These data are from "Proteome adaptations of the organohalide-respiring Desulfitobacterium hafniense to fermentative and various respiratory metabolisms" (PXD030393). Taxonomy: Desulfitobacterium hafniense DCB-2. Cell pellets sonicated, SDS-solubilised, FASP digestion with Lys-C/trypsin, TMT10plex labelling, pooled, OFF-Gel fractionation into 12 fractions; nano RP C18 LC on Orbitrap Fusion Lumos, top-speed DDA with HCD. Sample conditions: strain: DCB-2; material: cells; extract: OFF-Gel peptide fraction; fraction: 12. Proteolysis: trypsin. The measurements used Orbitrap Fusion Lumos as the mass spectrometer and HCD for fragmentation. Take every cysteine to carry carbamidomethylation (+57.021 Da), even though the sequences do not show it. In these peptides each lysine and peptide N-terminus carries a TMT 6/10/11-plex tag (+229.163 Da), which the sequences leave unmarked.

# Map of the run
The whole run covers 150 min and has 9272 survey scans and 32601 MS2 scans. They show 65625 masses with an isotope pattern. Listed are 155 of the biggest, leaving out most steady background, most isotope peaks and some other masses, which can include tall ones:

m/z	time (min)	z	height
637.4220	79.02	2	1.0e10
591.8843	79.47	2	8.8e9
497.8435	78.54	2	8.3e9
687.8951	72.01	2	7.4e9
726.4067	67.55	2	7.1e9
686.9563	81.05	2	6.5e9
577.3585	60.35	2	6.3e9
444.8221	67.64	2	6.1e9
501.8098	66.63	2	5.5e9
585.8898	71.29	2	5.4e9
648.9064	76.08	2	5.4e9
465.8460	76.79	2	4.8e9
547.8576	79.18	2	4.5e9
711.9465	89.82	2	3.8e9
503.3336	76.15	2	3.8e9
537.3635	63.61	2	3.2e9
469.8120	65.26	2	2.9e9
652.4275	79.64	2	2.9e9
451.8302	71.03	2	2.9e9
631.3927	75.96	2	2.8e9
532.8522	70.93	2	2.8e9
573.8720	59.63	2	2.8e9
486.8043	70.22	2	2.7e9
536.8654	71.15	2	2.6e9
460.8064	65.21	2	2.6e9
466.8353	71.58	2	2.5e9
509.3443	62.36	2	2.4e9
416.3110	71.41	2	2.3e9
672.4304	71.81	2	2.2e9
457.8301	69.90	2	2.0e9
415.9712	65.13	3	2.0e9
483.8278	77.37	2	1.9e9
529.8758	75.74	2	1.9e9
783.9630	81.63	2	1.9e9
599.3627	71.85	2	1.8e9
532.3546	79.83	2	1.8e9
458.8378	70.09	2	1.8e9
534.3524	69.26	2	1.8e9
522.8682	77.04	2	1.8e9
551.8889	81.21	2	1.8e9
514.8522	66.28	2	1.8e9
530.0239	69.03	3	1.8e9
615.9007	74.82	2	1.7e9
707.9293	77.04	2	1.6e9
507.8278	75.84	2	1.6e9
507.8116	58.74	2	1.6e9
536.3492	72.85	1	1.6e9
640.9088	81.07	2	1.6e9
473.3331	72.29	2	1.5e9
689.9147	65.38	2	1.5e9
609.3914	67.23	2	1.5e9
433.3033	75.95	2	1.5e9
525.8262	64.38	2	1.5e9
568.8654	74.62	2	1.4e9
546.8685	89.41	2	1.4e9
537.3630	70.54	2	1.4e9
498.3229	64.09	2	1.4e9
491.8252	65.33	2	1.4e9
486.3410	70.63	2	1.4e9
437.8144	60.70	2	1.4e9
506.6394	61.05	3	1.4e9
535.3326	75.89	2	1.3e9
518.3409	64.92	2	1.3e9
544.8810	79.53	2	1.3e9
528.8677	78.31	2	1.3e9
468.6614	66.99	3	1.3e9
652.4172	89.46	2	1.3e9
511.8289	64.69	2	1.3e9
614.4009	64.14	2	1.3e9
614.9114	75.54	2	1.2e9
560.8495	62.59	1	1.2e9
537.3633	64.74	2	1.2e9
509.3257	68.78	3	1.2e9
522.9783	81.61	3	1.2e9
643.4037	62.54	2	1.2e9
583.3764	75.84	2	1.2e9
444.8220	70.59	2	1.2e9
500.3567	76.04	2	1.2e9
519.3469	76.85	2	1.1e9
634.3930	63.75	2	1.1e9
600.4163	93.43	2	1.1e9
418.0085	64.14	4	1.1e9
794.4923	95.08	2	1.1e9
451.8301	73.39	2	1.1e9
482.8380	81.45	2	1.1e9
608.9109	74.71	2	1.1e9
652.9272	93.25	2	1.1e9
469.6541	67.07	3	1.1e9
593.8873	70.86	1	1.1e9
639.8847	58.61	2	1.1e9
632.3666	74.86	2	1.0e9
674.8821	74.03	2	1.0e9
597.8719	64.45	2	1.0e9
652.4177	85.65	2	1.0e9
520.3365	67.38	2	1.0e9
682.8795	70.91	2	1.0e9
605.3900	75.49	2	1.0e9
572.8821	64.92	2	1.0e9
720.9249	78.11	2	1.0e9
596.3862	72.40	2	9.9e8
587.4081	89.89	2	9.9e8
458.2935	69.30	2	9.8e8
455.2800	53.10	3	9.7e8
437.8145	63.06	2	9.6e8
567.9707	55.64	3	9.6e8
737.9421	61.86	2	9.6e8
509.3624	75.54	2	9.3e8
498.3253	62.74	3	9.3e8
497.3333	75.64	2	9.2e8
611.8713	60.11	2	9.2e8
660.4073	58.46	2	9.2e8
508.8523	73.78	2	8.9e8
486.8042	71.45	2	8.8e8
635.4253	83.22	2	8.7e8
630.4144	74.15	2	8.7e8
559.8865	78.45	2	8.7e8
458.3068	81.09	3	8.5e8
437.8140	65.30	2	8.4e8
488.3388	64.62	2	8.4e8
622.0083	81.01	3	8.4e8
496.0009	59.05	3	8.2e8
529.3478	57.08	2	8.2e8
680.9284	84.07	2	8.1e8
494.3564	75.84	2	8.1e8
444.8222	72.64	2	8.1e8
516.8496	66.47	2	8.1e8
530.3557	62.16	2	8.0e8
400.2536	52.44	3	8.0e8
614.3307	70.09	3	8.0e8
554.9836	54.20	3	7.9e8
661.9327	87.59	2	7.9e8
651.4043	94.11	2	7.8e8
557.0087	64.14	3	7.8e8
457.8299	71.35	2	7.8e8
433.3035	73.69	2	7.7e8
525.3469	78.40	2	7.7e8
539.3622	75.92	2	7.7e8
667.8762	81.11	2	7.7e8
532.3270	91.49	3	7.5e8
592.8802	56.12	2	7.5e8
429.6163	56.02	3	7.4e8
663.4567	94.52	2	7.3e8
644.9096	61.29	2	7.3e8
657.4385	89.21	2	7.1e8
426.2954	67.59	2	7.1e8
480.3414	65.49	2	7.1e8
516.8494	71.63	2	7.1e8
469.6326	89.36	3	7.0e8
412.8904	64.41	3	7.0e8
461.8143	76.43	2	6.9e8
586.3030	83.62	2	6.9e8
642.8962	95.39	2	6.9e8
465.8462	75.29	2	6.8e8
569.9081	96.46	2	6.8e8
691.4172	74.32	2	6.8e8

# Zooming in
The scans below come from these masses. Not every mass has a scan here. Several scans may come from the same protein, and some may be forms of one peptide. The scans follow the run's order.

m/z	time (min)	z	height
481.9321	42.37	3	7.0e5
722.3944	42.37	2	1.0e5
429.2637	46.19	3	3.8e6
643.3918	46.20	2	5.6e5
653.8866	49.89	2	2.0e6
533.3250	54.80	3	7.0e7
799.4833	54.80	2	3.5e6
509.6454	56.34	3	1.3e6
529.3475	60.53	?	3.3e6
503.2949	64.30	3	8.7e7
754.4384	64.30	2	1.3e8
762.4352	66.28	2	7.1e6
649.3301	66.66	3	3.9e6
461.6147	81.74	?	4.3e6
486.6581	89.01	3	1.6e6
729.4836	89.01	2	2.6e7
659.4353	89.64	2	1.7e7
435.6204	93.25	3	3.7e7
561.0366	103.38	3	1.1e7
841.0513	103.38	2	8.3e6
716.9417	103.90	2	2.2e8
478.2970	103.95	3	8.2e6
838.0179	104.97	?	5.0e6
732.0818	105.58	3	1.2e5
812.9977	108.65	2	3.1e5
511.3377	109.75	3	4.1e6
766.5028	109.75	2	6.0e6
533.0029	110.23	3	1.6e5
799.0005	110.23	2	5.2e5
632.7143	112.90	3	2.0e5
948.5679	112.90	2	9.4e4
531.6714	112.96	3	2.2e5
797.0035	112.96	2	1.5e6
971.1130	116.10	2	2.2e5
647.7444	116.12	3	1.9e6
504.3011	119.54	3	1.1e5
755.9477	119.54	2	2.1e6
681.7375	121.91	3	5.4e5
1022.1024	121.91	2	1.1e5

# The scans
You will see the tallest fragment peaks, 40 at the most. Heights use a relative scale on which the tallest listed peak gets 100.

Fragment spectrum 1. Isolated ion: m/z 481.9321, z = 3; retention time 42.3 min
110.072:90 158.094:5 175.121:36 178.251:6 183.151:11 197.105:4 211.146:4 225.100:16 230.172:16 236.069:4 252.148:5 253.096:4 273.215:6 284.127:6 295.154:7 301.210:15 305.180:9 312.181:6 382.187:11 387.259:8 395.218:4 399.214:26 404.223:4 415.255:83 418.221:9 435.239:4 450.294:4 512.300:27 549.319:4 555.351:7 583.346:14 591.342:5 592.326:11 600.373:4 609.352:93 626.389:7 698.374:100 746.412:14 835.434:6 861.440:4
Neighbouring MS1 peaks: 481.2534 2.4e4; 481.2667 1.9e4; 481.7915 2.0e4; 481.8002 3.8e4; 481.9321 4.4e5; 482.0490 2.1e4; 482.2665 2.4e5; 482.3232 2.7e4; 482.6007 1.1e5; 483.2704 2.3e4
Peptide candidates:
* ANPADHPLSHR (99%)
Protein: Ni/Fe-hydrogenase, b-type cytochrome subunit (Dhaf_2741, B8FWF5)
What each peak is:
  175.121 y1 +R
  312.181 y2 +H
  399.214 y3 +S
  609.352 y5 +PL
  305.180 y5^2
  746.412 y6 +H
  861.440 y7 +D
  301.210 b1 +A
  415.255 b2 +N
  583.346 b4 +PA
  698.374 b5 +D
  835.434 b6 +H
  418.221 b6^2
  158.094 y1-NH3
  295.154 y2-NH3
  382.187 y3-NH3
  591.342 y5-H2O
  592.326 y5-NH3
  273.215 a1
  387.259 a2
  555.351 a4
  183.151 internal PL-CO
  197.105 internal SH-CO
  211.146 internal PL
  225.100 internal SH
  253.096 internal DH
  284.127 internal PAD
  435.239 internal HPLS
  110.072 imm. H
  230.172 cleaved tag

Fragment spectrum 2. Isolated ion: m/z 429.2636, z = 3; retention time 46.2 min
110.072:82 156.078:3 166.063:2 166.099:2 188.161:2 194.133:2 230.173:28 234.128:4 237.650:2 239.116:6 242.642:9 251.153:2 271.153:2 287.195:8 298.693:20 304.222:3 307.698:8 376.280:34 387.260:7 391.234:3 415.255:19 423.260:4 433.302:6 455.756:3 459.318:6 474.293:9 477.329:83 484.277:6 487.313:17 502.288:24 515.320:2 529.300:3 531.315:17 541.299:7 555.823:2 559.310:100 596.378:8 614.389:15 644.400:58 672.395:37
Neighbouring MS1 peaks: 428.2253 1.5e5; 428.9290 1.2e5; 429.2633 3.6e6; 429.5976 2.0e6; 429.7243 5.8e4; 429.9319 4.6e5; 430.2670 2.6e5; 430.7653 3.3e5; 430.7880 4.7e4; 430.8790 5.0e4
Peptide candidates:
* GQSGLHTK (99%)
Protein: Glycosyl transferase family 2 (Dhaf_4474, B8FWH8)
What each peak is:
  376.280 y1 +K
  477.329 y2 +T
  614.389 y3 +H
  307.698 y3^2
  287.195 b1 +G
  415.255 b2 +Q
  502.288 b3 +S
  559.310 b4 +G
  672.395 b5 +L
  455.756 b7^2 +HT
  459.318 y2-H2O
  596.378 y3-H2O
  298.693 y3-H2O^2
  484.277 b3-H2O
  541.299 b4-H2O
  387.260 a2
  474.293 a3
  531.315 a4
  644.400 a5
  423.260 precursor-H2O^3
  239.116 internal HT
  251.153 internal LH
  110.072 imm. H
  230.173 cleaved tag

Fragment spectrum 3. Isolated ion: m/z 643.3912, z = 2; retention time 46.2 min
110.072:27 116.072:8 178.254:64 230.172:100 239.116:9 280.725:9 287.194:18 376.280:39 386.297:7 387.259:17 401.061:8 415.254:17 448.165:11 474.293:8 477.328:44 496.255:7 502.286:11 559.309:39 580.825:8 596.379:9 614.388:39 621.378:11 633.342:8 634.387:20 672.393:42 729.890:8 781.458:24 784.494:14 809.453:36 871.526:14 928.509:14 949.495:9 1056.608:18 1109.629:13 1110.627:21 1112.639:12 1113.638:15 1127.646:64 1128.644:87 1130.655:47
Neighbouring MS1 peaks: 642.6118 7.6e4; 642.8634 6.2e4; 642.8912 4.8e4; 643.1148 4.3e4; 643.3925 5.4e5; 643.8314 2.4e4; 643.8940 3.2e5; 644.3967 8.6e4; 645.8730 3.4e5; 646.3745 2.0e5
The same neutral mass as scan 2, in a different charge state and at about the same time. Shared peaks include that scan's b1, b2, b3, b4, b5, y1, y2 and y3.
Peptide candidates:
* GQSGLHTK (99%)
Protein: Glycosyl transferase family 2 (Dhaf_4474, B8FWH8)
What each peak is:
  376.280 y1 +K
  477.328 y2 +T
  614.388 y3 +H
  784.494 y5 +GL
  871.526 y6 +S
  287.194 b1 +G
  415.254 b2 +Q
  502.286 b3 +S
  559.309 b4 +G
  672.393 b5 +L
  809.453 b6 +H
  596.379 y3-H2O
  387.259 a2
  474.293 a3
  781.458 a6
  634.387 precursor-H2O^2
  239.116 internal HT
  110.072 imm. H
  230.172 cleaved tag

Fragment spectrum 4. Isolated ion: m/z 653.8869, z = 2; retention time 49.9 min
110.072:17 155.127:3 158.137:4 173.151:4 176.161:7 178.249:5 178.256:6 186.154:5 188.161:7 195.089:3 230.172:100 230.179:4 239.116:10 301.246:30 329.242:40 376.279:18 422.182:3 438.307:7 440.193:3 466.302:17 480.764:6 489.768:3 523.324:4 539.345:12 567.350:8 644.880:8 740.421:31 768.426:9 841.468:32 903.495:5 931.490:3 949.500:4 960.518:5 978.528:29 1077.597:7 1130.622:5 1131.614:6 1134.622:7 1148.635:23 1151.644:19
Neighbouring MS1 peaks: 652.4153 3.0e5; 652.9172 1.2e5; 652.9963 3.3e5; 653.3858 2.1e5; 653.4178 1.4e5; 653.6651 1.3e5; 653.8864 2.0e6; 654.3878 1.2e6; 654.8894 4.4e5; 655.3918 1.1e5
Peptide candidates:
* VHTSNYK (98%)
Protein: L-seryl-tRNA(Sec) selenium transferase (selA, B8FUK2)
What each peak is:
  376.279 y1 +K
  539.345 y2 +Y
  740.421 y4 +SN
  841.468 y5 +T
  978.528 y6 +H
  489.768 y6^2
  329.242 b1 +V
  466.302 b2 +H
  567.350 b3 +T
  768.426 b5 +SN
  931.490 b6 +Y
  960.518 y6-H2O
  480.764 y6-H2O^2
  301.246 a1
  438.307 a2
  903.495 a6
  644.880 precursor-H2O^2
  239.116 internal HT
  440.193 internal HTSN
  110.072 imm. H
  230.172 cleaved tag

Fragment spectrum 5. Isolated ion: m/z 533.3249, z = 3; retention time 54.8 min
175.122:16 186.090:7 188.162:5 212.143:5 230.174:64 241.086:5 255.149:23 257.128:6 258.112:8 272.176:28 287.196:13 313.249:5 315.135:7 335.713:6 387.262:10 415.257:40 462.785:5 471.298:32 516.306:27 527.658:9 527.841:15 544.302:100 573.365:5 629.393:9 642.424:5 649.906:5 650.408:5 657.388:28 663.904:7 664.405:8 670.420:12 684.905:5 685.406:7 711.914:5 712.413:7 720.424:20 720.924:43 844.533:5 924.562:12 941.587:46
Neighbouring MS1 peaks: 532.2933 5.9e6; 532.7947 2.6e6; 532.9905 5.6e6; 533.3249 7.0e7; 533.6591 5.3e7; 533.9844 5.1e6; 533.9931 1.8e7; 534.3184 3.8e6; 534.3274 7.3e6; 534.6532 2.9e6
Peptide candidates:
* GQEIPSQKPR (99%)
Protein: Flagellar Assembly Protein A N-terminal region domain-containing protein (Dhaf_4099, B8FTL6)
What each peak is:
  175.122 y1 +R
  272.176 y2 +P
  844.533 y5 +SQK
  941.587 y6 +P
  471.298 y6^2
  527.841 y7^2 +I
  287.196 b1 +G
  415.257 b2 +Q
  544.302 b3 +E
  657.388 b4 +I
  663.904 b8^2
  255.149 y2-NH3
  924.562 y6-NH3
  462.785 y6-NH3^2
  387.262 a2
  516.306 a3
  629.393 a4
  527.658 precursor-NH3^3
  258.112 internal QE
  573.365 internal SQK
  670.420 internal PSQK
  230.174 cleaved tag
  664.405 b8^2 iso1

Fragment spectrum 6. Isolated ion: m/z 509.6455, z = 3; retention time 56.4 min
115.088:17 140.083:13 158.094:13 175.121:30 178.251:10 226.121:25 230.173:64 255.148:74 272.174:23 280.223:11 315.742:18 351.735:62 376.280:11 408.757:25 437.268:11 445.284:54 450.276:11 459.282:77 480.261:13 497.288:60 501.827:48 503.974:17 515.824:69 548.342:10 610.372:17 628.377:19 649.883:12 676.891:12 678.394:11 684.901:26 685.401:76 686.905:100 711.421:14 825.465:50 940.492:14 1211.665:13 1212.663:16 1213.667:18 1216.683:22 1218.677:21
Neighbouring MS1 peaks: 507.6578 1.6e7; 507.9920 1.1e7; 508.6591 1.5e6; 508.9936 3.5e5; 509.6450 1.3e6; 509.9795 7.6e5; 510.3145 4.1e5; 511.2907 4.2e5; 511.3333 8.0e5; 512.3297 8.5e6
Peptide candidates:
* KDNTLPQPR (99%)
Protein: Serine-type D-Ala-D-Ala carboxypeptidase (Dhaf_2745, B8FWF9)
What each peak is:
  175.121 y1 +R
  272.174 y2 +P
  497.288 y4 +PQ
  610.372 y5 +L
  711.421 y6 +T
  825.465 y7 +N
  940.492 y8 +D
  351.735 b2^2 +KD
  408.757 b3^2 +N
  459.282 b4^2 +T
  515.824 b5^2 +L
  628.377 b7^2 +PQ
  158.094 y1-NH3
  255.148 y2-NH3
  480.261 y4-NH3
  450.276 b4-H2O^2
  503.974 precursor-NH3^3
  226.121 internal PQ
  230.173 cleaved tag

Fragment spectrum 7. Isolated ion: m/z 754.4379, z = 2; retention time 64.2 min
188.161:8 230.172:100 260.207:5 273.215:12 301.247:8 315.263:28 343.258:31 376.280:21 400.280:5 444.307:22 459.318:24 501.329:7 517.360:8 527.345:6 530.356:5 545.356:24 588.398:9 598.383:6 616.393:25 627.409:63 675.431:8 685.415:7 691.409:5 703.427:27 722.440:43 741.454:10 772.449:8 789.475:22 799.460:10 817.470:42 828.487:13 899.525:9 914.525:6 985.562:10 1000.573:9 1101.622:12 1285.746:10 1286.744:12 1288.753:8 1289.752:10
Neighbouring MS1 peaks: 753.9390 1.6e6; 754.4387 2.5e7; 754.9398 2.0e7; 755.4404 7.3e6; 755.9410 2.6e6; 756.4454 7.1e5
Peptide candidates:
* LTTASNPAM(ox)K (99%)
Protein: 60 kDa inner membrane insertion protein (Dhaf_4959, B8G0L5)
What each peak is:
  376.280 y1 +K
  691.409 y4 +PAM(ox)
  343.258 b1 +L
  444.307 b2 +T
  545.356 b3 +T
  616.393 b4 +A
  703.427 b5 +S
  817.470 b6 +N
  914.525 b7 +P
  985.562 b8 +A
  459.318 y2-CH4SO
  530.356 y3-CH4SO
  627.409 y4-CH4SO
  741.454 y5-CH4SO
  828.487 y6-CH4SO
  899.525 y7-CH4SO
  1000.573 y8-CH4SO
  1101.622 y9-CH4SO
  527.345 b3-H2O
  598.383 b4-H2O
  685.415 b5-H2O
  799.460 b6-H2O
  315.263 a1
  517.360 a3
  588.398 a4
  675.431 a5
  789.475 a6
  722.440 precursor-CH4SO^2
  230.172 cleaved tag

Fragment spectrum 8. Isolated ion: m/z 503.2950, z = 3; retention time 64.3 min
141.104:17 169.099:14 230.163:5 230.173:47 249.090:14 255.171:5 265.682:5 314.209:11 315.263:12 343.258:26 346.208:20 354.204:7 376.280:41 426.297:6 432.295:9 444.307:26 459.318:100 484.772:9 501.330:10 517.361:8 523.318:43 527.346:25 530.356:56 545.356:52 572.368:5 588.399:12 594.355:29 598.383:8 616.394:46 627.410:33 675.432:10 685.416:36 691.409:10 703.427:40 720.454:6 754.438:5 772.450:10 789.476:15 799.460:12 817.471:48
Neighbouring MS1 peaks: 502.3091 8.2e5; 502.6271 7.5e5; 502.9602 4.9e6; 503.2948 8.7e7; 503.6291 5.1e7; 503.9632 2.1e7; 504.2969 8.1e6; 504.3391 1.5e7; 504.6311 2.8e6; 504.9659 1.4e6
The same neutral mass as scan 7, in a different charge state and at about the same time. Shared peaks include that scan's b1, b2, b3, b4, b5, b6, y1 and y4.
Peptide candidates:
* LTTASNPAM(ox)K (99%)
Protein: 60 kDa inner membrane insertion protein (Dhaf_4959, B8G0L5)
What each peak is:
  376.280 y1 +K
  523.318 y2 +M(ox)
  594.355 y3 +A
  691.409 y4 +P
  346.208 y4^2
  343.258 b1 +L
  444.307 b2 +T
  545.356 b3 +T
  616.394 b4 +A
  703.427 b5 +S
  817.471 b6 +N
  459.318 y2-CH4SO
  530.356 y3-CH4SO
  627.410 y4-CH4SO
  314.209 y4-CH4SO^2
  426.297 b2-H2O
  527.346 b3-H2O
  598.383 b4-H2O
  685.416 b5-H2O
  799.460 b6-H2O
  315.263 a1
  517.361 a3
  588.399 a4
  675.432 a5
  789.476 a6
  754.438 precursor^2
  141.104 internal PA-CO
  169.099 internal PA
  230.173 cleaved tag

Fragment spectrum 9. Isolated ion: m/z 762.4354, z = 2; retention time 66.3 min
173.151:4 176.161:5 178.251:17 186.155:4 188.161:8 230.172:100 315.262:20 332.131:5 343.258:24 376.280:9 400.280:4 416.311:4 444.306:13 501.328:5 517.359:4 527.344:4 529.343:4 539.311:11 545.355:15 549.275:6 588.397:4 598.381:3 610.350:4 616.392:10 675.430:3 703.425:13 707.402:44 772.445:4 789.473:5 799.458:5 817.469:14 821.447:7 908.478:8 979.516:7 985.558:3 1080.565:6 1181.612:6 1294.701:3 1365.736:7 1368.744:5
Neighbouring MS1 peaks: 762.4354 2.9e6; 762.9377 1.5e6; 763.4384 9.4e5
Relative to scan 8, the neutral mass is about 15.99 Da heavier. Shared peaks include scan 8's b1, b2, b3, b4, b5, b6 and y1. Moved by the same mass: that scan's y2 to 539.311, y3 to 610.350, y4 to 707.402.
Peptide candidates:
* LTTASNPAM(diox)K (90%)
Protein: 60 kDa inner membrane insertion protein (Dhaf_4959, B8G0L5)
What each peak is:
  376.280 y1 +K
  539.311 y2 +M(diox)
  610.350 y3 +A
  707.402 y4 +P
  821.447 y5 +N
  908.478 y6 +S
  979.516 y7 +A
  1080.565 y8 +T
  1181.612 y9 +T
  343.258 b1 +L
  444.306 b2 +T
  545.355 b3 +T
  616.392 b4 +A
  703.425 b5 +S
  817.469 b6 +N
  985.558 b8 +PA
  527.344 b3-H2O
  598.381 b4-H2O
  799.458 b6-H2O
  315.262 a1
  416.311 a2
  517.359 a3
  588.397 a4
  675.430 a5
  789.473 a6
  332.131 internal PAM(diox)
  230.172 cleaved tag

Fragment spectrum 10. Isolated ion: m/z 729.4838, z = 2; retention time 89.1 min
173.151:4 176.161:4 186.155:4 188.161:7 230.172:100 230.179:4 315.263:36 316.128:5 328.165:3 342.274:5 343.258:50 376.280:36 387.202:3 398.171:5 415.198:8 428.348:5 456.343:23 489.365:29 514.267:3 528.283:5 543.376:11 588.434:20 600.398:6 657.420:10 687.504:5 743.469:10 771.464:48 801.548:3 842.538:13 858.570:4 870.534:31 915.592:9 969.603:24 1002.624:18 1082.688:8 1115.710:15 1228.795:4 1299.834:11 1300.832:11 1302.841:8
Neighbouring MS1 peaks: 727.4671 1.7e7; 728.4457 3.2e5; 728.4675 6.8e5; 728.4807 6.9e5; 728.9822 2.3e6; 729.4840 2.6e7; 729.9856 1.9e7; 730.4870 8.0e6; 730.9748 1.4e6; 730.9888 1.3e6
Peptide candidates:
* IISGGNVVIK (99%)
Protein: Flagellar Assembly Protein A N-terminal region domain-containing protein (Dhaf_4099, B8FTL6)
What each peak is:
  376.280 y1 +K
  489.365 y2 +I
  588.434 y3 +V
  687.504 y4 +V
  801.548 y5 +N
  858.570 y6 +G
  915.592 y7 +G
  1002.624 y8 +S
  1115.710 y9 +I
  343.258 b1 +I
  456.343 b2 +I
  543.376 b3 +S
  600.398 b4 +G
  657.420 b5 +G
  771.464 b6 +N
  870.534 b7 +V
  969.603 b8 +V
  1082.688 b9 +I
  315.263 a1
  428.348 a2
  743.469 a6
  842.538 a7
  316.128 internal SGGN
  328.165 internal GGNV
  230.172 cleaved tag

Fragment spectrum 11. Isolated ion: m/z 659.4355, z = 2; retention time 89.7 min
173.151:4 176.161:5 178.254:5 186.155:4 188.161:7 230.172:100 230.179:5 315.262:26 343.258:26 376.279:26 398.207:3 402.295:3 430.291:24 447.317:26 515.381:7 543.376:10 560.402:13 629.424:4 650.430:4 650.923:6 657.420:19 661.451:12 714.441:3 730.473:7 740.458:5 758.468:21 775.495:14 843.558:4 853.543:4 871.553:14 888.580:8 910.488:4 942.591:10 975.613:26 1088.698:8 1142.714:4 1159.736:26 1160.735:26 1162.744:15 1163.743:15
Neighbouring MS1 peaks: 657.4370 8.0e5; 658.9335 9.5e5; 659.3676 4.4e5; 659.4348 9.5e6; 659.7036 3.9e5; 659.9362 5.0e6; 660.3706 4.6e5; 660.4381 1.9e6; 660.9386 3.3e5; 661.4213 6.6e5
Peptide candidates:
* ISLNTLAK (99%)
Protein: L-seryl-tRNA(Sec) selenium transferase (selA, B8FUK2)
What each peak is:
  376.279 y1 +K
  447.317 y2 +A
  560.402 y3 +L
  661.451 y4 +T
  775.495 y5 +N
  888.580 y6 +L
  975.613 y7 +S
  343.258 b1 +I
  430.291 b2 +S
  543.376 b3 +L
  657.420 b4 +N
  758.468 b5 +T
  871.553 b6 +L
  942.591 b7 +A
  740.458 b5-H2O
  853.543 b6-H2O
  315.262 a1
  402.295 a2
  515.381 a3
  629.424 a4
  730.473 a5
  843.558 a6
  650.430 precursor-H2O^2
  650.923 precursor-NH3^2
  230.172 cleaved tag

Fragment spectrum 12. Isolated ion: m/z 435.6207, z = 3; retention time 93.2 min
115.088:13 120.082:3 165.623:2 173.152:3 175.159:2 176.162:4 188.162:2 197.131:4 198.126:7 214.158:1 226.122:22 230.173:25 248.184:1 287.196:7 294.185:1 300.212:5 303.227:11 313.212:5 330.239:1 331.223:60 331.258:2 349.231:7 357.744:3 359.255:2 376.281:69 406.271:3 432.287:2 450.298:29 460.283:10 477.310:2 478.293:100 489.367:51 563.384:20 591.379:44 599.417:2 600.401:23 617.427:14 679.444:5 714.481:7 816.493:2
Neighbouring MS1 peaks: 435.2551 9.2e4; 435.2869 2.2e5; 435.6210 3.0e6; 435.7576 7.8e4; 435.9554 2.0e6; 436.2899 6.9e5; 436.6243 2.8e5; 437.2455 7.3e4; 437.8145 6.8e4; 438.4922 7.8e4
Peptide candidates:
* TFIPQIK (99%)
Protein: Ni/Fe-hydrogenase, b-type cytochrome subunit (Dhaf_2741, B8FWF5)
What each peak is:
  376.281 y1 +K
  489.367 y2 +I
  617.427 y3 +Q
  714.481 y4 +P
  357.744 y4^2
  331.223 b1 +T
  478.293 b2 +F
  591.379 b3 +I
  816.493 b5 +PQ
  359.255 y1-NH3
  599.417 y3-H2O
  600.401 y3-NH3
  349.231 y4-NH3^2
  460.283 b2-H2O
  303.227 a1
  450.298 a2
  563.384 a3
  198.126 internal PQ-CO
  226.122 internal PQ
  120.082 imm. F
  230.173 cleaved tag

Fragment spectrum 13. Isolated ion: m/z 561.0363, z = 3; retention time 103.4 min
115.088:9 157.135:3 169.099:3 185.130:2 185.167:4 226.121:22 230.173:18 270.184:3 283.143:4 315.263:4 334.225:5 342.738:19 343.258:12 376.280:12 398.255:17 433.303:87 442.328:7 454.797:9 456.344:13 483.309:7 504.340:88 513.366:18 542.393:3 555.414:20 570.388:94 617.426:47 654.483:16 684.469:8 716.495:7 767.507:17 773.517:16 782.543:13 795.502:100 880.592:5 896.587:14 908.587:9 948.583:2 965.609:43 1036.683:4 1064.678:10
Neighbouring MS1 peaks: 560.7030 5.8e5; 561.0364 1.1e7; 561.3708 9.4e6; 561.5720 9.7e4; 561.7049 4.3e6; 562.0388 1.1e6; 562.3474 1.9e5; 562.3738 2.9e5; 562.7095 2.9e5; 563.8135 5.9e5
Peptide candidates:
* LLGGPQIGVIAGK (99%)
Protein: L-seryl-tRNA(Sec) selenium transferase (selA, B8FUK2)
What each peak is:
  376.280 y1 +K
  433.303 y2 +G
  504.340 y3 +A
  617.426 y4 +I
  716.495 y5 +V
  773.517 y6 +G
  343.258 b1 +L
  456.344 b2 +L
  513.366 b3 +G
  570.388 b4 +G
  795.502 b6 +PQ
  908.587 b7 +I
  965.609 b8 +G
  1064.678 b9 +V
  948.583 b8-NH3
  315.263 a1
  542.393 a4
  767.507 a6
  880.592 a7
  1036.683 a9
  157.135 internal IA-CO
  185.130 internal IA
  226.121 internal PQ
  270.184 internal IGV
  283.143 internal GPQ
  230.173 cleaved tag

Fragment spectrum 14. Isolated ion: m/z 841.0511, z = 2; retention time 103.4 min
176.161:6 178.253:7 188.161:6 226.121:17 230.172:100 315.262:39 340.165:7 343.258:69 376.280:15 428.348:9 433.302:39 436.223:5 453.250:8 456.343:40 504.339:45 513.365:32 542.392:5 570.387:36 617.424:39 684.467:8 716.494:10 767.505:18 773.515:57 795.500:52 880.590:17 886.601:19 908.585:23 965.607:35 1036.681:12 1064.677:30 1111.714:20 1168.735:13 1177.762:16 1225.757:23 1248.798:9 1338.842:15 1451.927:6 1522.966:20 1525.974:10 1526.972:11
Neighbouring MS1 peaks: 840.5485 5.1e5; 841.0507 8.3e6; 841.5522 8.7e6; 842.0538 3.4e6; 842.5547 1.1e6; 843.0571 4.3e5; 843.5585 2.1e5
The same neutral mass as scan 13, at another charge and at about the same time. Recurring here: scan 13's b8, b9, y1, y2, y3, y4, y5 and y6.
Peptide candidates:
* LLGGPQIGVIAGK (99%)
Protein: L-seryl-tRNA(Sec) selenium transferase (selA, B8FUK2)
What each peak is:
  376.280 y1 +K
  433.302 y2 +G
  504.339 y3 +A
  617.424 y4 +I
  716.494 y5 +V
  773.515 y6 +G
  886.601 y7 +I
  1111.714 y9 +PQ
  1168.735 y10 +G
  1225.757 y11 +G
  1338.842 y12 +L
  343.258 b1 +L
  456.343 b2 +L
  513.365 b3 +G
  570.387 b4 +G
  795.500 b6 +PQ
  908.585 b7 +I
  965.607 b8 +G
  1064.677 b9 +V
  1177.762 b10 +I
  1248.798 b11 +A
  315.262 a1
  428.348 a2
  542.392 a4
  767.505 a6
  880.590 a7
  1036.681 a9
  226.121 internal PQ
  340.165 internal GGPQ
  230.172 cleaved tag

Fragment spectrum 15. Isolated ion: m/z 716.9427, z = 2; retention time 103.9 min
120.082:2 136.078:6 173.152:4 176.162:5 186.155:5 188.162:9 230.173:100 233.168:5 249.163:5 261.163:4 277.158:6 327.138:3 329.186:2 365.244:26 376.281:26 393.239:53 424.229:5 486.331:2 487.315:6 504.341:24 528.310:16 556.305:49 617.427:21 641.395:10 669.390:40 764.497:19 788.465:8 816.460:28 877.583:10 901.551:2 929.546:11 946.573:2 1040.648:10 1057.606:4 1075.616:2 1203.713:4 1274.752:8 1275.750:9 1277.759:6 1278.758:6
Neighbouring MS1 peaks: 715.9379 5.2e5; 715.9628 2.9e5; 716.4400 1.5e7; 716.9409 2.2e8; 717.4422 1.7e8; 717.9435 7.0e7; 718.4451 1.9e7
Peptide candidates:
* YYLFLQK (99%)
Protein: Ni/Fe-hydrogenase, b-type cytochrome subunit (Dhaf_2741, B8FWF5)
What each peak is:
  376.281 y1 +K
  504.341 y2 +Q
  617.427 y3 +L
  764.497 y4 +F
  877.583 y5 +L
  1040.648 y6 +Y
  393.239 b1 +Y
  556.305 b2 +Y
  669.390 b3 +L
  816.460 b4 +F
  929.546 b5 +L
  1057.606 b6 +Q
  486.331 y2-H2O
  487.315 y2-NH3
  365.244 a1
  528.310 a2
  641.395 a3
  788.465 a4
  901.551 a5
  233.168 internal LF-CO
  249.163 internal YL-CO
  261.163 internal LF
  277.158 internal YL
  424.229 internal YLF
  120.082 imm. F
  136.078 imm. Y
  230.173 cleaved tag

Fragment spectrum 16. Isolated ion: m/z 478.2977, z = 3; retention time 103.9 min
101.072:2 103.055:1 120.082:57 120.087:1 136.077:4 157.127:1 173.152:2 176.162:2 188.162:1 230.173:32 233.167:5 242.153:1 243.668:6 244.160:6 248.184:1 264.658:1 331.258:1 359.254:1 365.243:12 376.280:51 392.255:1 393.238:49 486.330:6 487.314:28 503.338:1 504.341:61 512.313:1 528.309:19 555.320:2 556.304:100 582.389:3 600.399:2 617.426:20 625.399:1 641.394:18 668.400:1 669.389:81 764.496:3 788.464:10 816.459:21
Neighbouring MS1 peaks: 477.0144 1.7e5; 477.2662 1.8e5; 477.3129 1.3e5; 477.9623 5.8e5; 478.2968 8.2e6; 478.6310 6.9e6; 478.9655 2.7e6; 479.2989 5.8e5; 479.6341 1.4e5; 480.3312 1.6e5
The same neutral mass as scan 15, in a different charge state and at about the same time. The peaks in common include that scan's b1, b2, b3, b4, y1, y2, y3 and y4.
Peptide candidates:
* YYLFLQK (99%)
Protein: Ni/Fe-hydrogenase, b-type cytochrome subunit (Dhaf_2741, B8FWF5)
What each peak is:
  376.280 y1 +K
  504.341 y2 +Q
  617.426 y3 +L
  764.496 y4 +F
  393.238 b1 +Y
  556.304 b2 +Y
  669.389 b3 +L
  816.459 b4 +F
  359.254 y1-NH3
  486.330 y2-H2O
  487.314 y2-NH3
  244.160 y2-NH3^2
  600.399 y3-NH3
  512.313 y6-NH3^2
  365.243 a1
  528.309 a2
  641.394 a3
  788.464 a4
  242.153 internal LQ
  101.072 imm. Q
  120.082 imm. F
  136.077 imm. Y
  230.173 cleaved tag

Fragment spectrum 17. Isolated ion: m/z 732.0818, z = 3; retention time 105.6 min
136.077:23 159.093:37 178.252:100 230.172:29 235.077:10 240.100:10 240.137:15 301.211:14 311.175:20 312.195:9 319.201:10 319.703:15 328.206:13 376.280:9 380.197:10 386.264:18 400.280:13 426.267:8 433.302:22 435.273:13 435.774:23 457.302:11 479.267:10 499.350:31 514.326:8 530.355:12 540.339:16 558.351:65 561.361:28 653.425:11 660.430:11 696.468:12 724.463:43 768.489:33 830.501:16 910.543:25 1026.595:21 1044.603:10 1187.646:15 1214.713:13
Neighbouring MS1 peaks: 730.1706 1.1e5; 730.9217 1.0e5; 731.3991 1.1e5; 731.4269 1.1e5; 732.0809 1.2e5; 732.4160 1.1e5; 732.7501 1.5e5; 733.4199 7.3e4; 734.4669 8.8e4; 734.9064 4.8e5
Peptide candidates:
* GVLPGAWYNISM(ox)VQGK (99%)
Protein: Flagellar Assembly Protein A N-terminal region domain-containing protein (Dhaf_4099, B8FTL6)
What each peak is:
  376.280 y1 +K
  433.302 y2 +G
  561.361 y3 +Q
  660.430 y4 +V
  386.264 b2 +GV
  499.350 b3 +L
  653.425 b5 +PG
  724.463 b6 +A
  910.543 b7 +W
  1187.646 b9 +YN
  830.501 y6-CH4SO
  696.468 a6
  136.077 imm. Y
  159.093 imm. W
  230.172 cleaved tag

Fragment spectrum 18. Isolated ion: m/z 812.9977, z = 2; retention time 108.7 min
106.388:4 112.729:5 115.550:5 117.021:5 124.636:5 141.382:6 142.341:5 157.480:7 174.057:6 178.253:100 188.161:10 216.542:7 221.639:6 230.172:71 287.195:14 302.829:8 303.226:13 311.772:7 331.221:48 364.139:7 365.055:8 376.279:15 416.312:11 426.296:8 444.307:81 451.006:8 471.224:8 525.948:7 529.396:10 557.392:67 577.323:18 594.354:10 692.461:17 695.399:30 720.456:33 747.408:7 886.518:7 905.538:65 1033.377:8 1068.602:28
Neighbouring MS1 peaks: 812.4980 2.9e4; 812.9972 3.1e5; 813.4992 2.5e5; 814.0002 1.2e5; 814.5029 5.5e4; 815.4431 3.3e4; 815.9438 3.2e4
Peptide candidates:
* TLIYPLTW(diox)K (90%)
Protein: 60 kDa inner membrane insertion protein (Dhaf_4959, B8G0L5)
What each peak is:
  376.279 y1 +K
  594.354 y2 +W(diox)
  695.399 y3 +T
  905.538 y5 +PL
  1068.602 y6 +Y
  331.221 b1 +T
  444.307 b2 +L
  557.392 b3 +I
  720.456 b4 +Y
  577.323 y2-NH3
  426.296 b2-H2O
  303.226 a1
  416.312 a2
  529.396 a3
  692.461 a4
  230.172 cleaved tag

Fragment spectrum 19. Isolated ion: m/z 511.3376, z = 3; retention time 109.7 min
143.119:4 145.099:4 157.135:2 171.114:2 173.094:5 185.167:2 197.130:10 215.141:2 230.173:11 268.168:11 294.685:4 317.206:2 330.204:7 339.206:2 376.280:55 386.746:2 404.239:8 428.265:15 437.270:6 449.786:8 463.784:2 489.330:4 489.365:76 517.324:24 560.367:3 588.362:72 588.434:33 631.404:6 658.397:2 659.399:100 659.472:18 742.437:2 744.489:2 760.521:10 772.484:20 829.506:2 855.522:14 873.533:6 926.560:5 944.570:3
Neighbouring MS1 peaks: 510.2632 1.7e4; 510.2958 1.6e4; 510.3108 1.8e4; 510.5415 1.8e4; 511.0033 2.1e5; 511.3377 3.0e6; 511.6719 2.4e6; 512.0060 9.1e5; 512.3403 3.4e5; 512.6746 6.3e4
Peptide candidates:
* SSIAALTAVLK (99%)
Protein: L-seryl-tRNA(Sec) selenium transferase (selA, B8FUK2)
What each peak is:
  376.280 y1 +K
  489.365 y2 +L
  588.434 y3 +V
  659.472 y4 +A
  760.521 y5 +T
  317.206 b1 +S
  404.239 b2 +S
  517.324 b3 +I
  588.362 b4 +A
  659.399 b5 +A
  772.484 b6 +L
  873.533 b7 +T
  944.570 b8 +A
  855.522 b7-H2O
  926.560 b8-H2O
  489.330 a3
  560.367 a4
  631.404 a5
  744.489 a6
  143.119 internal AV-CO
  145.099 internal TA-CO
  171.114 internal AV
  173.094 internal TA
  197.130 internal LT-H2O
  215.141 internal LT
  230.173 cleaved tag

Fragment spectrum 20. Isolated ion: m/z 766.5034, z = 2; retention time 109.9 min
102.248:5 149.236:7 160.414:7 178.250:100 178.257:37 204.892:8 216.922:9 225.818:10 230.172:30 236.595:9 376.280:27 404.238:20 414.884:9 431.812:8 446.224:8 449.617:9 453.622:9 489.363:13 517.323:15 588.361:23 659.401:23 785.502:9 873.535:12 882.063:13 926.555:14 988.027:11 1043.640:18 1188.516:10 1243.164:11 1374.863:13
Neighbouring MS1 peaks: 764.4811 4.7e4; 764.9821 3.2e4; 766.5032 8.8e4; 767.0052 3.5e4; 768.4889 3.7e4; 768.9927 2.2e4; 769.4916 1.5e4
Same neutral mass as scan 19, at another charge and at about the same time. Shared peaks include scan 19's b2, b3, b4, b5, b7, y1 and y2.
Peptide candidates:
* SSIAALTAVLK (99%)
Protein: L-seryl-tRNA(Sec) selenium transferase (selA, B8FUK2)
What each peak is:
  376.280 y1 +K
  489.363 y2 +L
  404.238 b2 +SS
  517.323 b3 +I
  588.361 b4 +A
  659.401 b5 +A
  873.535 b7 +LT
  1043.640 b9 +AV
  926.555 b8-H2O
  230.172 cleaved tag

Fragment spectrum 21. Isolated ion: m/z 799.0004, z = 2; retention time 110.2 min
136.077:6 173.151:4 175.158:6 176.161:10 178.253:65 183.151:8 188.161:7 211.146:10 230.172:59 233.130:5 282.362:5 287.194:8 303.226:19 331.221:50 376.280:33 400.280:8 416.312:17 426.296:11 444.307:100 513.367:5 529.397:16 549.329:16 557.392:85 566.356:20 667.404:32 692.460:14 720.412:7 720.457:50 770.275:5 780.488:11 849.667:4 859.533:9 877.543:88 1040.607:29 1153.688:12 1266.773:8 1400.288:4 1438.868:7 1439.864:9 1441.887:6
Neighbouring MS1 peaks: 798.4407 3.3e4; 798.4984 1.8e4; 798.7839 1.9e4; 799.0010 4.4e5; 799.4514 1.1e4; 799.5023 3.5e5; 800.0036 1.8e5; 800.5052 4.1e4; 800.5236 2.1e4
Compared with scan 18, this peptide measures about 27.99 Da lighter. The peaks in common include scan 18's b1, b2, b3, b4 and y1. Moved by the same mass: scan 18's y2 to 566.356, y3 to 667.404, y5 to 877.543, y6 to 1040.607.
Peptide candidates:
* TLIYPLTW(kyn)K (90%)
Protein: 60 kDa inner membrane insertion protein (Dhaf_4959, B8G0L5)
What each peak is:
  376.280 y1 +K
  566.356 y2 +W(kyn)
  667.404 y3 +T
  780.488 y4 +L
  877.543 y5 +P
  1040.607 y6 +Y
  1153.688 y7 +I
  1266.773 y8 +L
  331.221 b1 +T
  444.307 b2 +L
  557.392 b3 +I
  720.457 b4 +Y
  549.329 y2-NH3
  859.533 y5-H2O
  426.296 b2-H2O
  303.226 a1
  416.312 a2
  529.397 a3
  692.460 a4
  183.151 internal PL-CO
  211.146 internal PL
  136.077 imm. Y
  230.172 cleaved tag

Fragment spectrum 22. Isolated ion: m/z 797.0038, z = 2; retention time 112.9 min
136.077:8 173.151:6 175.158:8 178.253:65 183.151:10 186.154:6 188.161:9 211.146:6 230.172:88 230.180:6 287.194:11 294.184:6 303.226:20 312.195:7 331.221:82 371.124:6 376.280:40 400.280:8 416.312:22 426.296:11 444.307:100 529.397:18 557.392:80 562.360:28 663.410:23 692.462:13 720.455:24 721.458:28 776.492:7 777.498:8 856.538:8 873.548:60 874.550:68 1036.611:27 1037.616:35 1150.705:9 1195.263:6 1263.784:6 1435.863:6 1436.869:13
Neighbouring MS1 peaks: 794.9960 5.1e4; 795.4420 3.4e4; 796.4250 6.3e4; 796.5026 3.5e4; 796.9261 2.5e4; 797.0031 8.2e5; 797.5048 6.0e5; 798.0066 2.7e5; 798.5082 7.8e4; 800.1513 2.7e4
Compared with scan 21, this peptide measures about 3.99 Da lighter. Recurring here: that scan's b1, b2, b3, b4 and y1. Shifted by that mass: that scan's y2 to 562.360, y3 to 663.410, y4 to 776.492, y5 to 873.548, y6 to 1036.611.
Peptide candidates:
* TLIYPLTWK (99%)
Protein: 60 kDa inner membrane insertion protein (Dhaf_4959, B8G0L5)
What each peak is:
  376.280 y1 +K
  562.360 y2 +W
  663.410 y3 +T
  776.492 y4 +L
  873.548 y5 +P
  1036.611 y6 +Y
  331.221 b1 +T
  444.307 b2 +L
  557.392 b3 +I
  720.455 b4 +Y
  426.296 b2-H2O
  303.226 a1
  416.312 a2
  529.397 a3
  692.462 a4
  183.151 internal PL-CO
  211.146 internal PL
  294.184 internal PLT-H2O
  312.195 internal PLT
  136.077 imm. Y
  230.172 cleaved tag

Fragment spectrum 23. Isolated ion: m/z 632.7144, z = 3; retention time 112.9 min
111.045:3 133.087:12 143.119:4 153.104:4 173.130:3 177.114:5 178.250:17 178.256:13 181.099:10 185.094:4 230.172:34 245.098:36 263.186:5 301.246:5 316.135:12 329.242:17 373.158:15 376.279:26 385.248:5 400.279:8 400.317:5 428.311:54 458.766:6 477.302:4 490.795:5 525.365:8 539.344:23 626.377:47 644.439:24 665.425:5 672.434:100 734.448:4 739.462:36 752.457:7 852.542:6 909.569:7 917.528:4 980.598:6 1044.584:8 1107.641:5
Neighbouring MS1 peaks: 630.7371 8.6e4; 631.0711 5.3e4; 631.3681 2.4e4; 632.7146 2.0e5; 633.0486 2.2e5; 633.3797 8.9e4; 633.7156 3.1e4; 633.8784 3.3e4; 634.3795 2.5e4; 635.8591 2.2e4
Peptide candidates:
* VVPFPM(ox)AGILSYK (98%)
Protein: Flagellar Assembly Protein A N-terminal region domain-containing protein (Dhaf_4099, B8FTL6)
What each peak is:
  376.279 y1 +K
  539.344 y2 +Y
  626.377 y3 +S
  739.462 y4 +L
  852.542 y5 +I
  909.569 y6 +G
  980.598 y7 +A
  329.242 b1 +V
  428.311 b2 +V
  525.365 b3 +P
  672.434 b4 +F
  1044.584 b8
  301.246 a1
  400.317 a2
  644.439 a4
  245.098 internal PM(ox)
  316.135 internal PM(ox)A
  373.158 internal PM(ox)AG
  230.172 cleaved tag

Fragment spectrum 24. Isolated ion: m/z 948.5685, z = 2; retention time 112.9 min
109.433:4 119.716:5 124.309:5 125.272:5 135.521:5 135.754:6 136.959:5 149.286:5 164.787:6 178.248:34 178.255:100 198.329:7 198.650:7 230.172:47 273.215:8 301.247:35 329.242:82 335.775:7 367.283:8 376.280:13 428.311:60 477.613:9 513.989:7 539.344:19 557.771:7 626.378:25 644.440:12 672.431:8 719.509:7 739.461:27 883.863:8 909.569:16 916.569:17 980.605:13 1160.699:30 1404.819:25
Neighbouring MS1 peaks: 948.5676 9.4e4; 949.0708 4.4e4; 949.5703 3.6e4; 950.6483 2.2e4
Same neutral mass as scan 23, at another charge and at about the same time. Recurring here: that scan's b2, b4, y1, y2, y3, y4, y6 and y7.
Peptide candidates:
* VVPFPM(ox)AGILSYK (90%)
* VVPFP(ox)MAGILSYK (10%)
These differ only in where the modification sits.
Protein: Flagellar Assembly Protein A N-terminal region domain-containing protein (Dhaf_4099, B8FTL6)
What each peak is, assuming the first:
  376.280 y1 +K
  539.344 y2 +Y
  626.378 y3 +S
  739.461 y4 +L
  909.569 y6 +GI
  980.605 y7 +A
  329.242 b1 +V
  428.311 b2 +V
  672.431 b4 +PF
  1160.699 y9-CH4SO
  1404.819 y11-CH4SO
  301.247 a1
  644.440 a4
  916.569 precursor-CH4SO^2
  230.172 cleaved tag

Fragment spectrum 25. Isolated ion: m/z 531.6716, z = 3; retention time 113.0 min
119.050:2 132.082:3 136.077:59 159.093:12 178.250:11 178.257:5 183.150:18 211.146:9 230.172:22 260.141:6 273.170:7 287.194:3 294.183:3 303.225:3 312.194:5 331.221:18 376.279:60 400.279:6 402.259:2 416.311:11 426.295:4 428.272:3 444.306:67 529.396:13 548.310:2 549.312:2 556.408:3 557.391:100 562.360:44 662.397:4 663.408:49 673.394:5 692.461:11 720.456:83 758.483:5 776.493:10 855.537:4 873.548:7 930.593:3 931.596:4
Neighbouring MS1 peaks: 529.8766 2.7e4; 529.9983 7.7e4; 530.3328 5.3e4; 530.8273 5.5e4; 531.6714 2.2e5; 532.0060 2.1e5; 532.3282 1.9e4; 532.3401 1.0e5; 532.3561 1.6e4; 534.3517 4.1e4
Same neutral mass as scan 22, at another charge and at about the same time. Shared peaks include scan 22's b2, b3, b4, y1, y2, y3, y4 and y5.
Peptide candidates:
* TLIYPLTWK (99%)
Protein: 60 kDa inner membrane insertion protein (Dhaf_4959, B8G0L5)
What each peak is:
  376.279 y1 +K
  562.360 y2 +W
  663.408 y3 +T
  776.493 y4 +L
  873.548 y5 +P
  331.221 b1 +T
  444.306 b2 +L
  557.391 b3 +I
  720.456 b4 +Y
  930.593 b6 +PL
  273.170 y2-NH3^2
  758.483 y4-H2O
  855.537 y5-H2O
  428.272 y5-H2O^2
  426.295 b2-H2O
  303.225 a1
  416.311 a2
  529.396 a3
  692.461 a4
  183.150 internal PL-CO
  211.146 internal PL
  294.183 internal PLT-H2O
  312.194 internal PLT
  136.077 imm. Y
  159.093 imm. W
  230.172 cleaved tag

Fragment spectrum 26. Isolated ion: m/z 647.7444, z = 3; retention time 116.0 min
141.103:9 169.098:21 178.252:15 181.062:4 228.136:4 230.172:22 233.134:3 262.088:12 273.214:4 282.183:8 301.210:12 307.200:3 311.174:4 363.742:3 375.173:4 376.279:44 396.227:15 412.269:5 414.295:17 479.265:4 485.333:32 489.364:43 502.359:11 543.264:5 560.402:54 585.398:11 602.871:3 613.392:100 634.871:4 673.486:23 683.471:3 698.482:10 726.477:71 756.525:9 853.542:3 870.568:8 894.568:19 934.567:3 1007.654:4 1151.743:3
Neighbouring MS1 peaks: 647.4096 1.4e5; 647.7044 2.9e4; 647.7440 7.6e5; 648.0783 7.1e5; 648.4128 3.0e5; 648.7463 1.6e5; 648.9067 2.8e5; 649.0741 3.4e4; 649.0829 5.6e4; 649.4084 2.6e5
Peptide candidates:
* ALAQIPALNM(ox)LALK (99%)
Protein: L-seryl-tRNA(Sec) selenium transferase (selA, B8FUK2)
What each peak is:
  376.279 y1 +K
  489.364 y2 +L
  560.402 y3 +A
  673.486 y4 +L
  934.567 y6 +NM(ox)
  301.210 b1 +A
  414.295 b2 +L
  485.333 b3 +A
  613.392 b4 +Q
  726.477 b5 +I
  894.568 b7 +PA
  1007.654 b8 +L
  756.525 y5-CH4SO
  870.568 y6-CH4SO
  1151.743 y9-CH4SO
  273.214 a1
  585.398 a4
  698.482 a5
  141.103 internal PA-CO
  169.098 internal PA
  228.136 internal LN
  262.088 internal NM(ox)
  282.183 internal IPA
  375.173 internal LNM(ox)
  396.227 internal PALN
  543.264 internal PALNM(ox)
  230.172 cleaved tag

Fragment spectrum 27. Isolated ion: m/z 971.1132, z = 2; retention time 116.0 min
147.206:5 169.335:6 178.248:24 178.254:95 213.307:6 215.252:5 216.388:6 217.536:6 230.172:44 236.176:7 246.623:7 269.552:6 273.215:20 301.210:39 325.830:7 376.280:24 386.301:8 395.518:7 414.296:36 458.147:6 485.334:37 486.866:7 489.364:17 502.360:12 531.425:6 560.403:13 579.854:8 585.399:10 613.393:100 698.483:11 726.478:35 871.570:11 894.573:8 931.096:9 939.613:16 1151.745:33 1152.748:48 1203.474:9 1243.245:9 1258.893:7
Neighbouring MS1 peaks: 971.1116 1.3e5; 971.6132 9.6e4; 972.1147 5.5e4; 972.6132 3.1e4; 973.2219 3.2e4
Same neutral mass as scan 26, in a different charge state and at about the same time. Shared peaks include that scan's b2, b3, b4, b5, b7, y1, y2 and y3.
Peptide candidates:
* ALAQIPALNM(ox)LALK (99%)
Protein: L-seryl-tRNA(Sec) selenium transferase (selA, B8FUK2)
What each peak is:
  376.280 y1 +K
  489.364 y2 +L
  560.403 y3 +A
  301.210 b1 +A
  414.296 b2 +L
  485.334 b3 +A
  613.393 b4 +Q
  726.478 b5 +I
  894.573 b7 +PA
  1151.745 y9-CH4SO
  273.215 a1
  386.301 a2
  585.399 a4
  698.483 a5
  230.172 cleaved tag

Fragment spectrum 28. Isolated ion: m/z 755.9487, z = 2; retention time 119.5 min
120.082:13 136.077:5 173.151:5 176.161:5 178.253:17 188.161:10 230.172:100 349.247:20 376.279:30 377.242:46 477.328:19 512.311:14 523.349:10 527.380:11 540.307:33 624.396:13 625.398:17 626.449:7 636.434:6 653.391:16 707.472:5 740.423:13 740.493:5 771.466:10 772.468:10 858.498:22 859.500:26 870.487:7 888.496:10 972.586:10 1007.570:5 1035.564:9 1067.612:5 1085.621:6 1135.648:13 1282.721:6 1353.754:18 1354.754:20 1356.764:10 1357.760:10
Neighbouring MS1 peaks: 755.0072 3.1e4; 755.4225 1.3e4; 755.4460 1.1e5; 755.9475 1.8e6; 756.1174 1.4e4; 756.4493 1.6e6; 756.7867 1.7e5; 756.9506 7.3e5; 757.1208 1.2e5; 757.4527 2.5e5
Peptide candidates:
* FYISFFTK (99%)
Protein: Ni/Fe-hydrogenase, b-type cytochrome subunit (Dhaf_2741, B8FWF5)
What each peak is:
  376.279 y1 +K
  477.328 y2 +T
  624.396 y3 +F
  771.466 y4 +F
  858.498 y5 +S
  377.242 b1 +F
  540.307 b2 +Y
  653.391 b3 +I
  740.423 b4 +S
  349.247 a1
  512.311 a2
  625.398 a3
  120.082 imm. F
  136.077 imm. Y
  230.172 cleaved tag
Likely also present: IAIVNGSGGSFISQALFK [z=3] - y2 523.349, b3 527.380, b4 626.449, y3 636.434, y4 707.472, b5 740.493, b10 1085.621

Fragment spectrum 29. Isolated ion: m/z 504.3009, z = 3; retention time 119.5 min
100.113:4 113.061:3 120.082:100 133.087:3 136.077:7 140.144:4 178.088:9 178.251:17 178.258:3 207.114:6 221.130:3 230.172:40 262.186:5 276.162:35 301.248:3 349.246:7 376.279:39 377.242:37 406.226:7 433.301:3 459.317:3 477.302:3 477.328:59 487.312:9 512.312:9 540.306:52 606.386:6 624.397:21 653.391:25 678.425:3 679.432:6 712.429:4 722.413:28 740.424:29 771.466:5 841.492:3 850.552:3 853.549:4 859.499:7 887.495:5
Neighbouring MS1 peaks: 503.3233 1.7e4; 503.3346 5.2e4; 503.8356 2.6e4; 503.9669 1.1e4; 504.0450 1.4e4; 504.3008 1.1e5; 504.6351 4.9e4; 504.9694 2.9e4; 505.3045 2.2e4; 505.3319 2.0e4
Same neutral mass as scan 28, at another charge and at about the same time. The peaks in common include that scan's b1, b2, b3, b4, y1, y2, y3 and y4.
Peptide candidates:
* FYISFFTK (99%)
Protein: Ni/Fe-hydrogenase, b-type cytochrome subunit (Dhaf_2741, B8FWF5)
What each peak is:
  376.279 y1 +K
  477.328 y2 +T
  624.397 y3 +F
  771.466 y4 +F
  377.242 b1 +F
  540.306 b2 +Y
  653.391 b3 +I
  740.424 b4 +S
  887.495 b5 +F
  459.317 y2-H2O
  606.386 y3-H2O
  722.413 b4-H2O
  349.246 a1
  512.312 a2
  712.429 a4
  859.499 a5
  120.082 imm. F
  136.077 imm. Y
  230.172 cleaved tag

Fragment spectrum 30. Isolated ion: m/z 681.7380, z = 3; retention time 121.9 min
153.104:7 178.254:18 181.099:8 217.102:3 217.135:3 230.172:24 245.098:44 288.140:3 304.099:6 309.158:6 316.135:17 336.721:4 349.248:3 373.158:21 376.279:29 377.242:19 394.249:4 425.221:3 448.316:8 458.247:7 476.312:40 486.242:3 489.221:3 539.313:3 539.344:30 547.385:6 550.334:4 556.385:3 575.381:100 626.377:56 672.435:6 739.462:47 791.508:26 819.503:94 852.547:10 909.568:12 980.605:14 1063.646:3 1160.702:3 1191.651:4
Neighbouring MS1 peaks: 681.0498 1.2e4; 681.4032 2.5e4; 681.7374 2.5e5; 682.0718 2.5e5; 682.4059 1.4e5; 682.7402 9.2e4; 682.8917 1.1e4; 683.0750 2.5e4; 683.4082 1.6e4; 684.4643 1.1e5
Relative to scan 24, this peptide measures about 147.07 Da heavier. Shared peaks include that scan's y1, y2, y3, y4, y6 and y7. Moved by the same mass: scan 24's b1 to 476.312 (b2 here), b2 to 575.381 (b3 here), b4 to 819.503 (b5 here).
Peptide candidates:
* FVVPFPM(ox)AGILSYK (99%)
Protein: Flagellar Assembly Protein A N-terminal region domain-containing protein (Dhaf_4099, B8FTL6)
What each peak is:
  376.279 y1 +K
  539.344 y2 +Y
  626.377 y3 +S
  739.462 y4 +L
  852.547 y5 +I
  909.568 y6 +G
  980.605 y7 +A
  377.242 b1 +F
  476.312 b2 +V
  575.381 b3 +V
  672.435 b4 +P
  819.503 b5 +F
  1191.651 b9
  1063.646 y8-CH4SO
  1160.702 y9-CH4SO
  349.248 a1
  448.316 a2
  547.385 a3
  791.508 a5
  217.102 internal PM(ox)-CO
  245.098 internal PM(ox)
  316.135 internal PM(ox)A
  373.158 internal PM(ox)AG
  486.242 internal PM(ox)AGI
  489.221 internal PFPM(ox)
  230.172 cleaved tag

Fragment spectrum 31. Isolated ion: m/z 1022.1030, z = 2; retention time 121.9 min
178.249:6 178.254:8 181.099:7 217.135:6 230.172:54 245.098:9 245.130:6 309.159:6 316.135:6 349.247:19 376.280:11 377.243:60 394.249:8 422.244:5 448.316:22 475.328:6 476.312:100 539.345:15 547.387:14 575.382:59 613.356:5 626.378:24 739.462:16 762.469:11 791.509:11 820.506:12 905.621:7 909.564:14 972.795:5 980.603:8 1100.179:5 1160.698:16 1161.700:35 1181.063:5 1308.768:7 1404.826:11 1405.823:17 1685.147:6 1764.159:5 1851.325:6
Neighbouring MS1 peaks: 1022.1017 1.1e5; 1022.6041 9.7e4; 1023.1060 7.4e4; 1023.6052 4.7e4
The same neutral mass as scan 30, in a different charge state and at about the same time. Shared peaks include scan 30's b2, b3, y1, y2, y3, y4, y6 and y7.
Peptide candidates:
* FVVPFPM(ox)AGILSYK (99%)
Protein: Flagellar Assembly Protein A N-terminal region domain-containing protein (Dhaf_4099, B8FTL6)
What each peak is:
  376.280 y1 +K
  539.345 y2 +Y
  626.378 y3 +S
  739.462 y4 +L
  909.564 y6 +GI
  980.603 y7 +A
  377.243 b1 +F
  476.312 b2 +V
  575.382 b3 +V
  1160.698 y9-CH4SO
  1404.826 y11-CH4SO
  349.247 a1
  448.316 a2
  547.387 a3
  217.135 internal PF-CO
  245.098 internal PM(ox)
  245.130 internal PF
  316.135 internal PM(ox)A
  230.172 cleaved tag
  1405.823 y11-CH4SO iso1

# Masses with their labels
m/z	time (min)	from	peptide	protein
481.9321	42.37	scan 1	ANPADHPLSHR	Ni/Fe-hydrogenase, b-type cytochrome subunit (B8FWF5)
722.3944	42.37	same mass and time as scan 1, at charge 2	ANPADHPLSHR	Ni/Fe-hydrogenase, b-type cytochrome subunit (B8FWF5)
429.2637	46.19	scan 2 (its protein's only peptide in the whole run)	GQSGLHTK	Glycosyl transferase family 2 (B8FWH8) (rests on one peptide)
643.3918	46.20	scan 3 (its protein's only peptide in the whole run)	GQSGLHTK	Glycosyl transferase family 2 (B8FWH8) (rests on one peptide)
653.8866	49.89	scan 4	VHTSNYK	selA
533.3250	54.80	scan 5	GQEIPSQKPR	Flagellar Assembly Protein A N-terminal region domain-containing protein (B8FTL6)
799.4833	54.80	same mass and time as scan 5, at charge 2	GQEIPSQKPR	Flagellar Assembly Protein A N-terminal region domain-containing protein (B8FTL6)
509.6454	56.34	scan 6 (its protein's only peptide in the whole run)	KDNTLPQPR	Serine-type D-Ala-D-Ala carboxypeptidase (B8FWF9) (rests on one peptide)
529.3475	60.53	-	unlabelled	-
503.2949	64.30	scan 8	LTTASNPAM(ox)K	60 kDa inner membrane insertion protein (B8G0L5)
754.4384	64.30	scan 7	LTTASNPAM(ox)K	60 kDa inner membrane insertion protein (B8G0L5)
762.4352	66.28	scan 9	LTTASNPAM(diox)K	60 kDa inner membrane insertion protein (B8G0L5)
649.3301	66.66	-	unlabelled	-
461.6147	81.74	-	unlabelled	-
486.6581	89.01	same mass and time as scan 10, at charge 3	IISGGNVVIK	Flagellar Assembly Protein A N-terminal region domain-containing protein (B8FTL6)
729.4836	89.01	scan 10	IISGGNVVIK	Flagellar Assembly Protein A N-terminal region domain-containing protein (B8FTL6)
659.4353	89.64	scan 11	ISLNTLAK	selA
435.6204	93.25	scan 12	TFIPQIK	Ni/Fe-hydrogenase, b-type cytochrome subunit (B8FWF5)
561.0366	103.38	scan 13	LLGGPQIGVIAGK	selA
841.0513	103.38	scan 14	LLGGPQIGVIAGK	selA
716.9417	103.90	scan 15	YYLFLQK	Ni/Fe-hydrogenase, b-type cytochrome subunit (B8FWF5)
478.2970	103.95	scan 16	YYLFLQK	Ni/Fe-hydrogenase, b-type cytochrome subunit (B8FWF5)
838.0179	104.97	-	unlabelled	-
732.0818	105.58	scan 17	GVLPGAWYNISM(ox)VQGK	Flagellar Assembly Protein A N-terminal region domain-containing protein (B8FTL6)
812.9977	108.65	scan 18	TLIYPLTW(diox)K	60 kDa inner membrane insertion protein (B8G0L5)
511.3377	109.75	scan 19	SSIAALTAVLK	selA
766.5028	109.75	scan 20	SSIAALTAVLK	selA
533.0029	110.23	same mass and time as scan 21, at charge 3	TLIYPLTW(kyn)K	60 kDa inner membrane insertion protein (B8G0L5)
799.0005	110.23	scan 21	TLIYPLTW(kyn)K	60 kDa inner membrane insertion protein (B8G0L5)
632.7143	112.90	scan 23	VVPFPM(ox)AGILSYK	Flagellar Assembly Protein A N-terminal region domain-containing protein (B8FTL6)
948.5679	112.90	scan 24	VVPFPM(ox)AGILSYK (site uncertain)	Flagellar Assembly Protein A N-terminal region domain-containing protein (B8FTL6)
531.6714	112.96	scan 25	TLIYPLTWK	60 kDa inner membrane insertion protein (B8G0L5)
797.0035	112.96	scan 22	TLIYPLTWK	60 kDa inner membrane insertion protein (B8G0L5)
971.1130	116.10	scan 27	ALAQIPALNM(ox)LALK	selA
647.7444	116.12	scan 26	ALAQIPALNM(ox)LALK	selA
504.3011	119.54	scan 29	FYISFFTK	Ni/Fe-hydrogenase, b-type cytochrome subunit (B8FWF5)
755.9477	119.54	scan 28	FYISFFTK	Ni/Fe-hydrogenase, b-type cytochrome subunit (B8FWF5)
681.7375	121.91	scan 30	FVVPFPM(ox)AGILSYK	Flagellar Assembly Protein A N-terminal region domain-containing protein (B8FTL6)
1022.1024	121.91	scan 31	FVVPFPM(ox)AGILSYK	Flagellar Assembly Protein A N-terminal region domain-containing protein (B8FTL6)

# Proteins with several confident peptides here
- Scans 1, 12, 15, 16, 28 and 29: 4 peptides of Ni/Fe-hydrogenase, b-type cytochrome subunit (Dhaf_2741, B8FWF5). These scans cover residues 2-12, 63-70 and 86-99 of its 207 residues.
- Scans 4, 11, 13, 14, 19, 20, 26 and 27: 5 peptides of L-seryl-tRNA(Sec) selenium transferase (selA, B8FUK2). These scans cover residues 170-177, 236-242, 307-319, 340-350 and 358-371 of its 476 residues.
- Scans 5, 10, 17, 23, 24, 30 and 31: 5 peptides of Flagellar Assembly Protein A N-terminal region domain-containing protein (Dhaf_4099, B8FTL6). These scans cover residues 40-53, 152-167, 236-245 and 526-535 of its 598 residues.
- Scans 7, 8, 9, 18, 21, 22 and 25: 2 peptides of 60 kDa inner membrane insertion protein (Dhaf_4959, B8G0L5). These scans cover residues 40-48 and 155-164 of its 231 residues.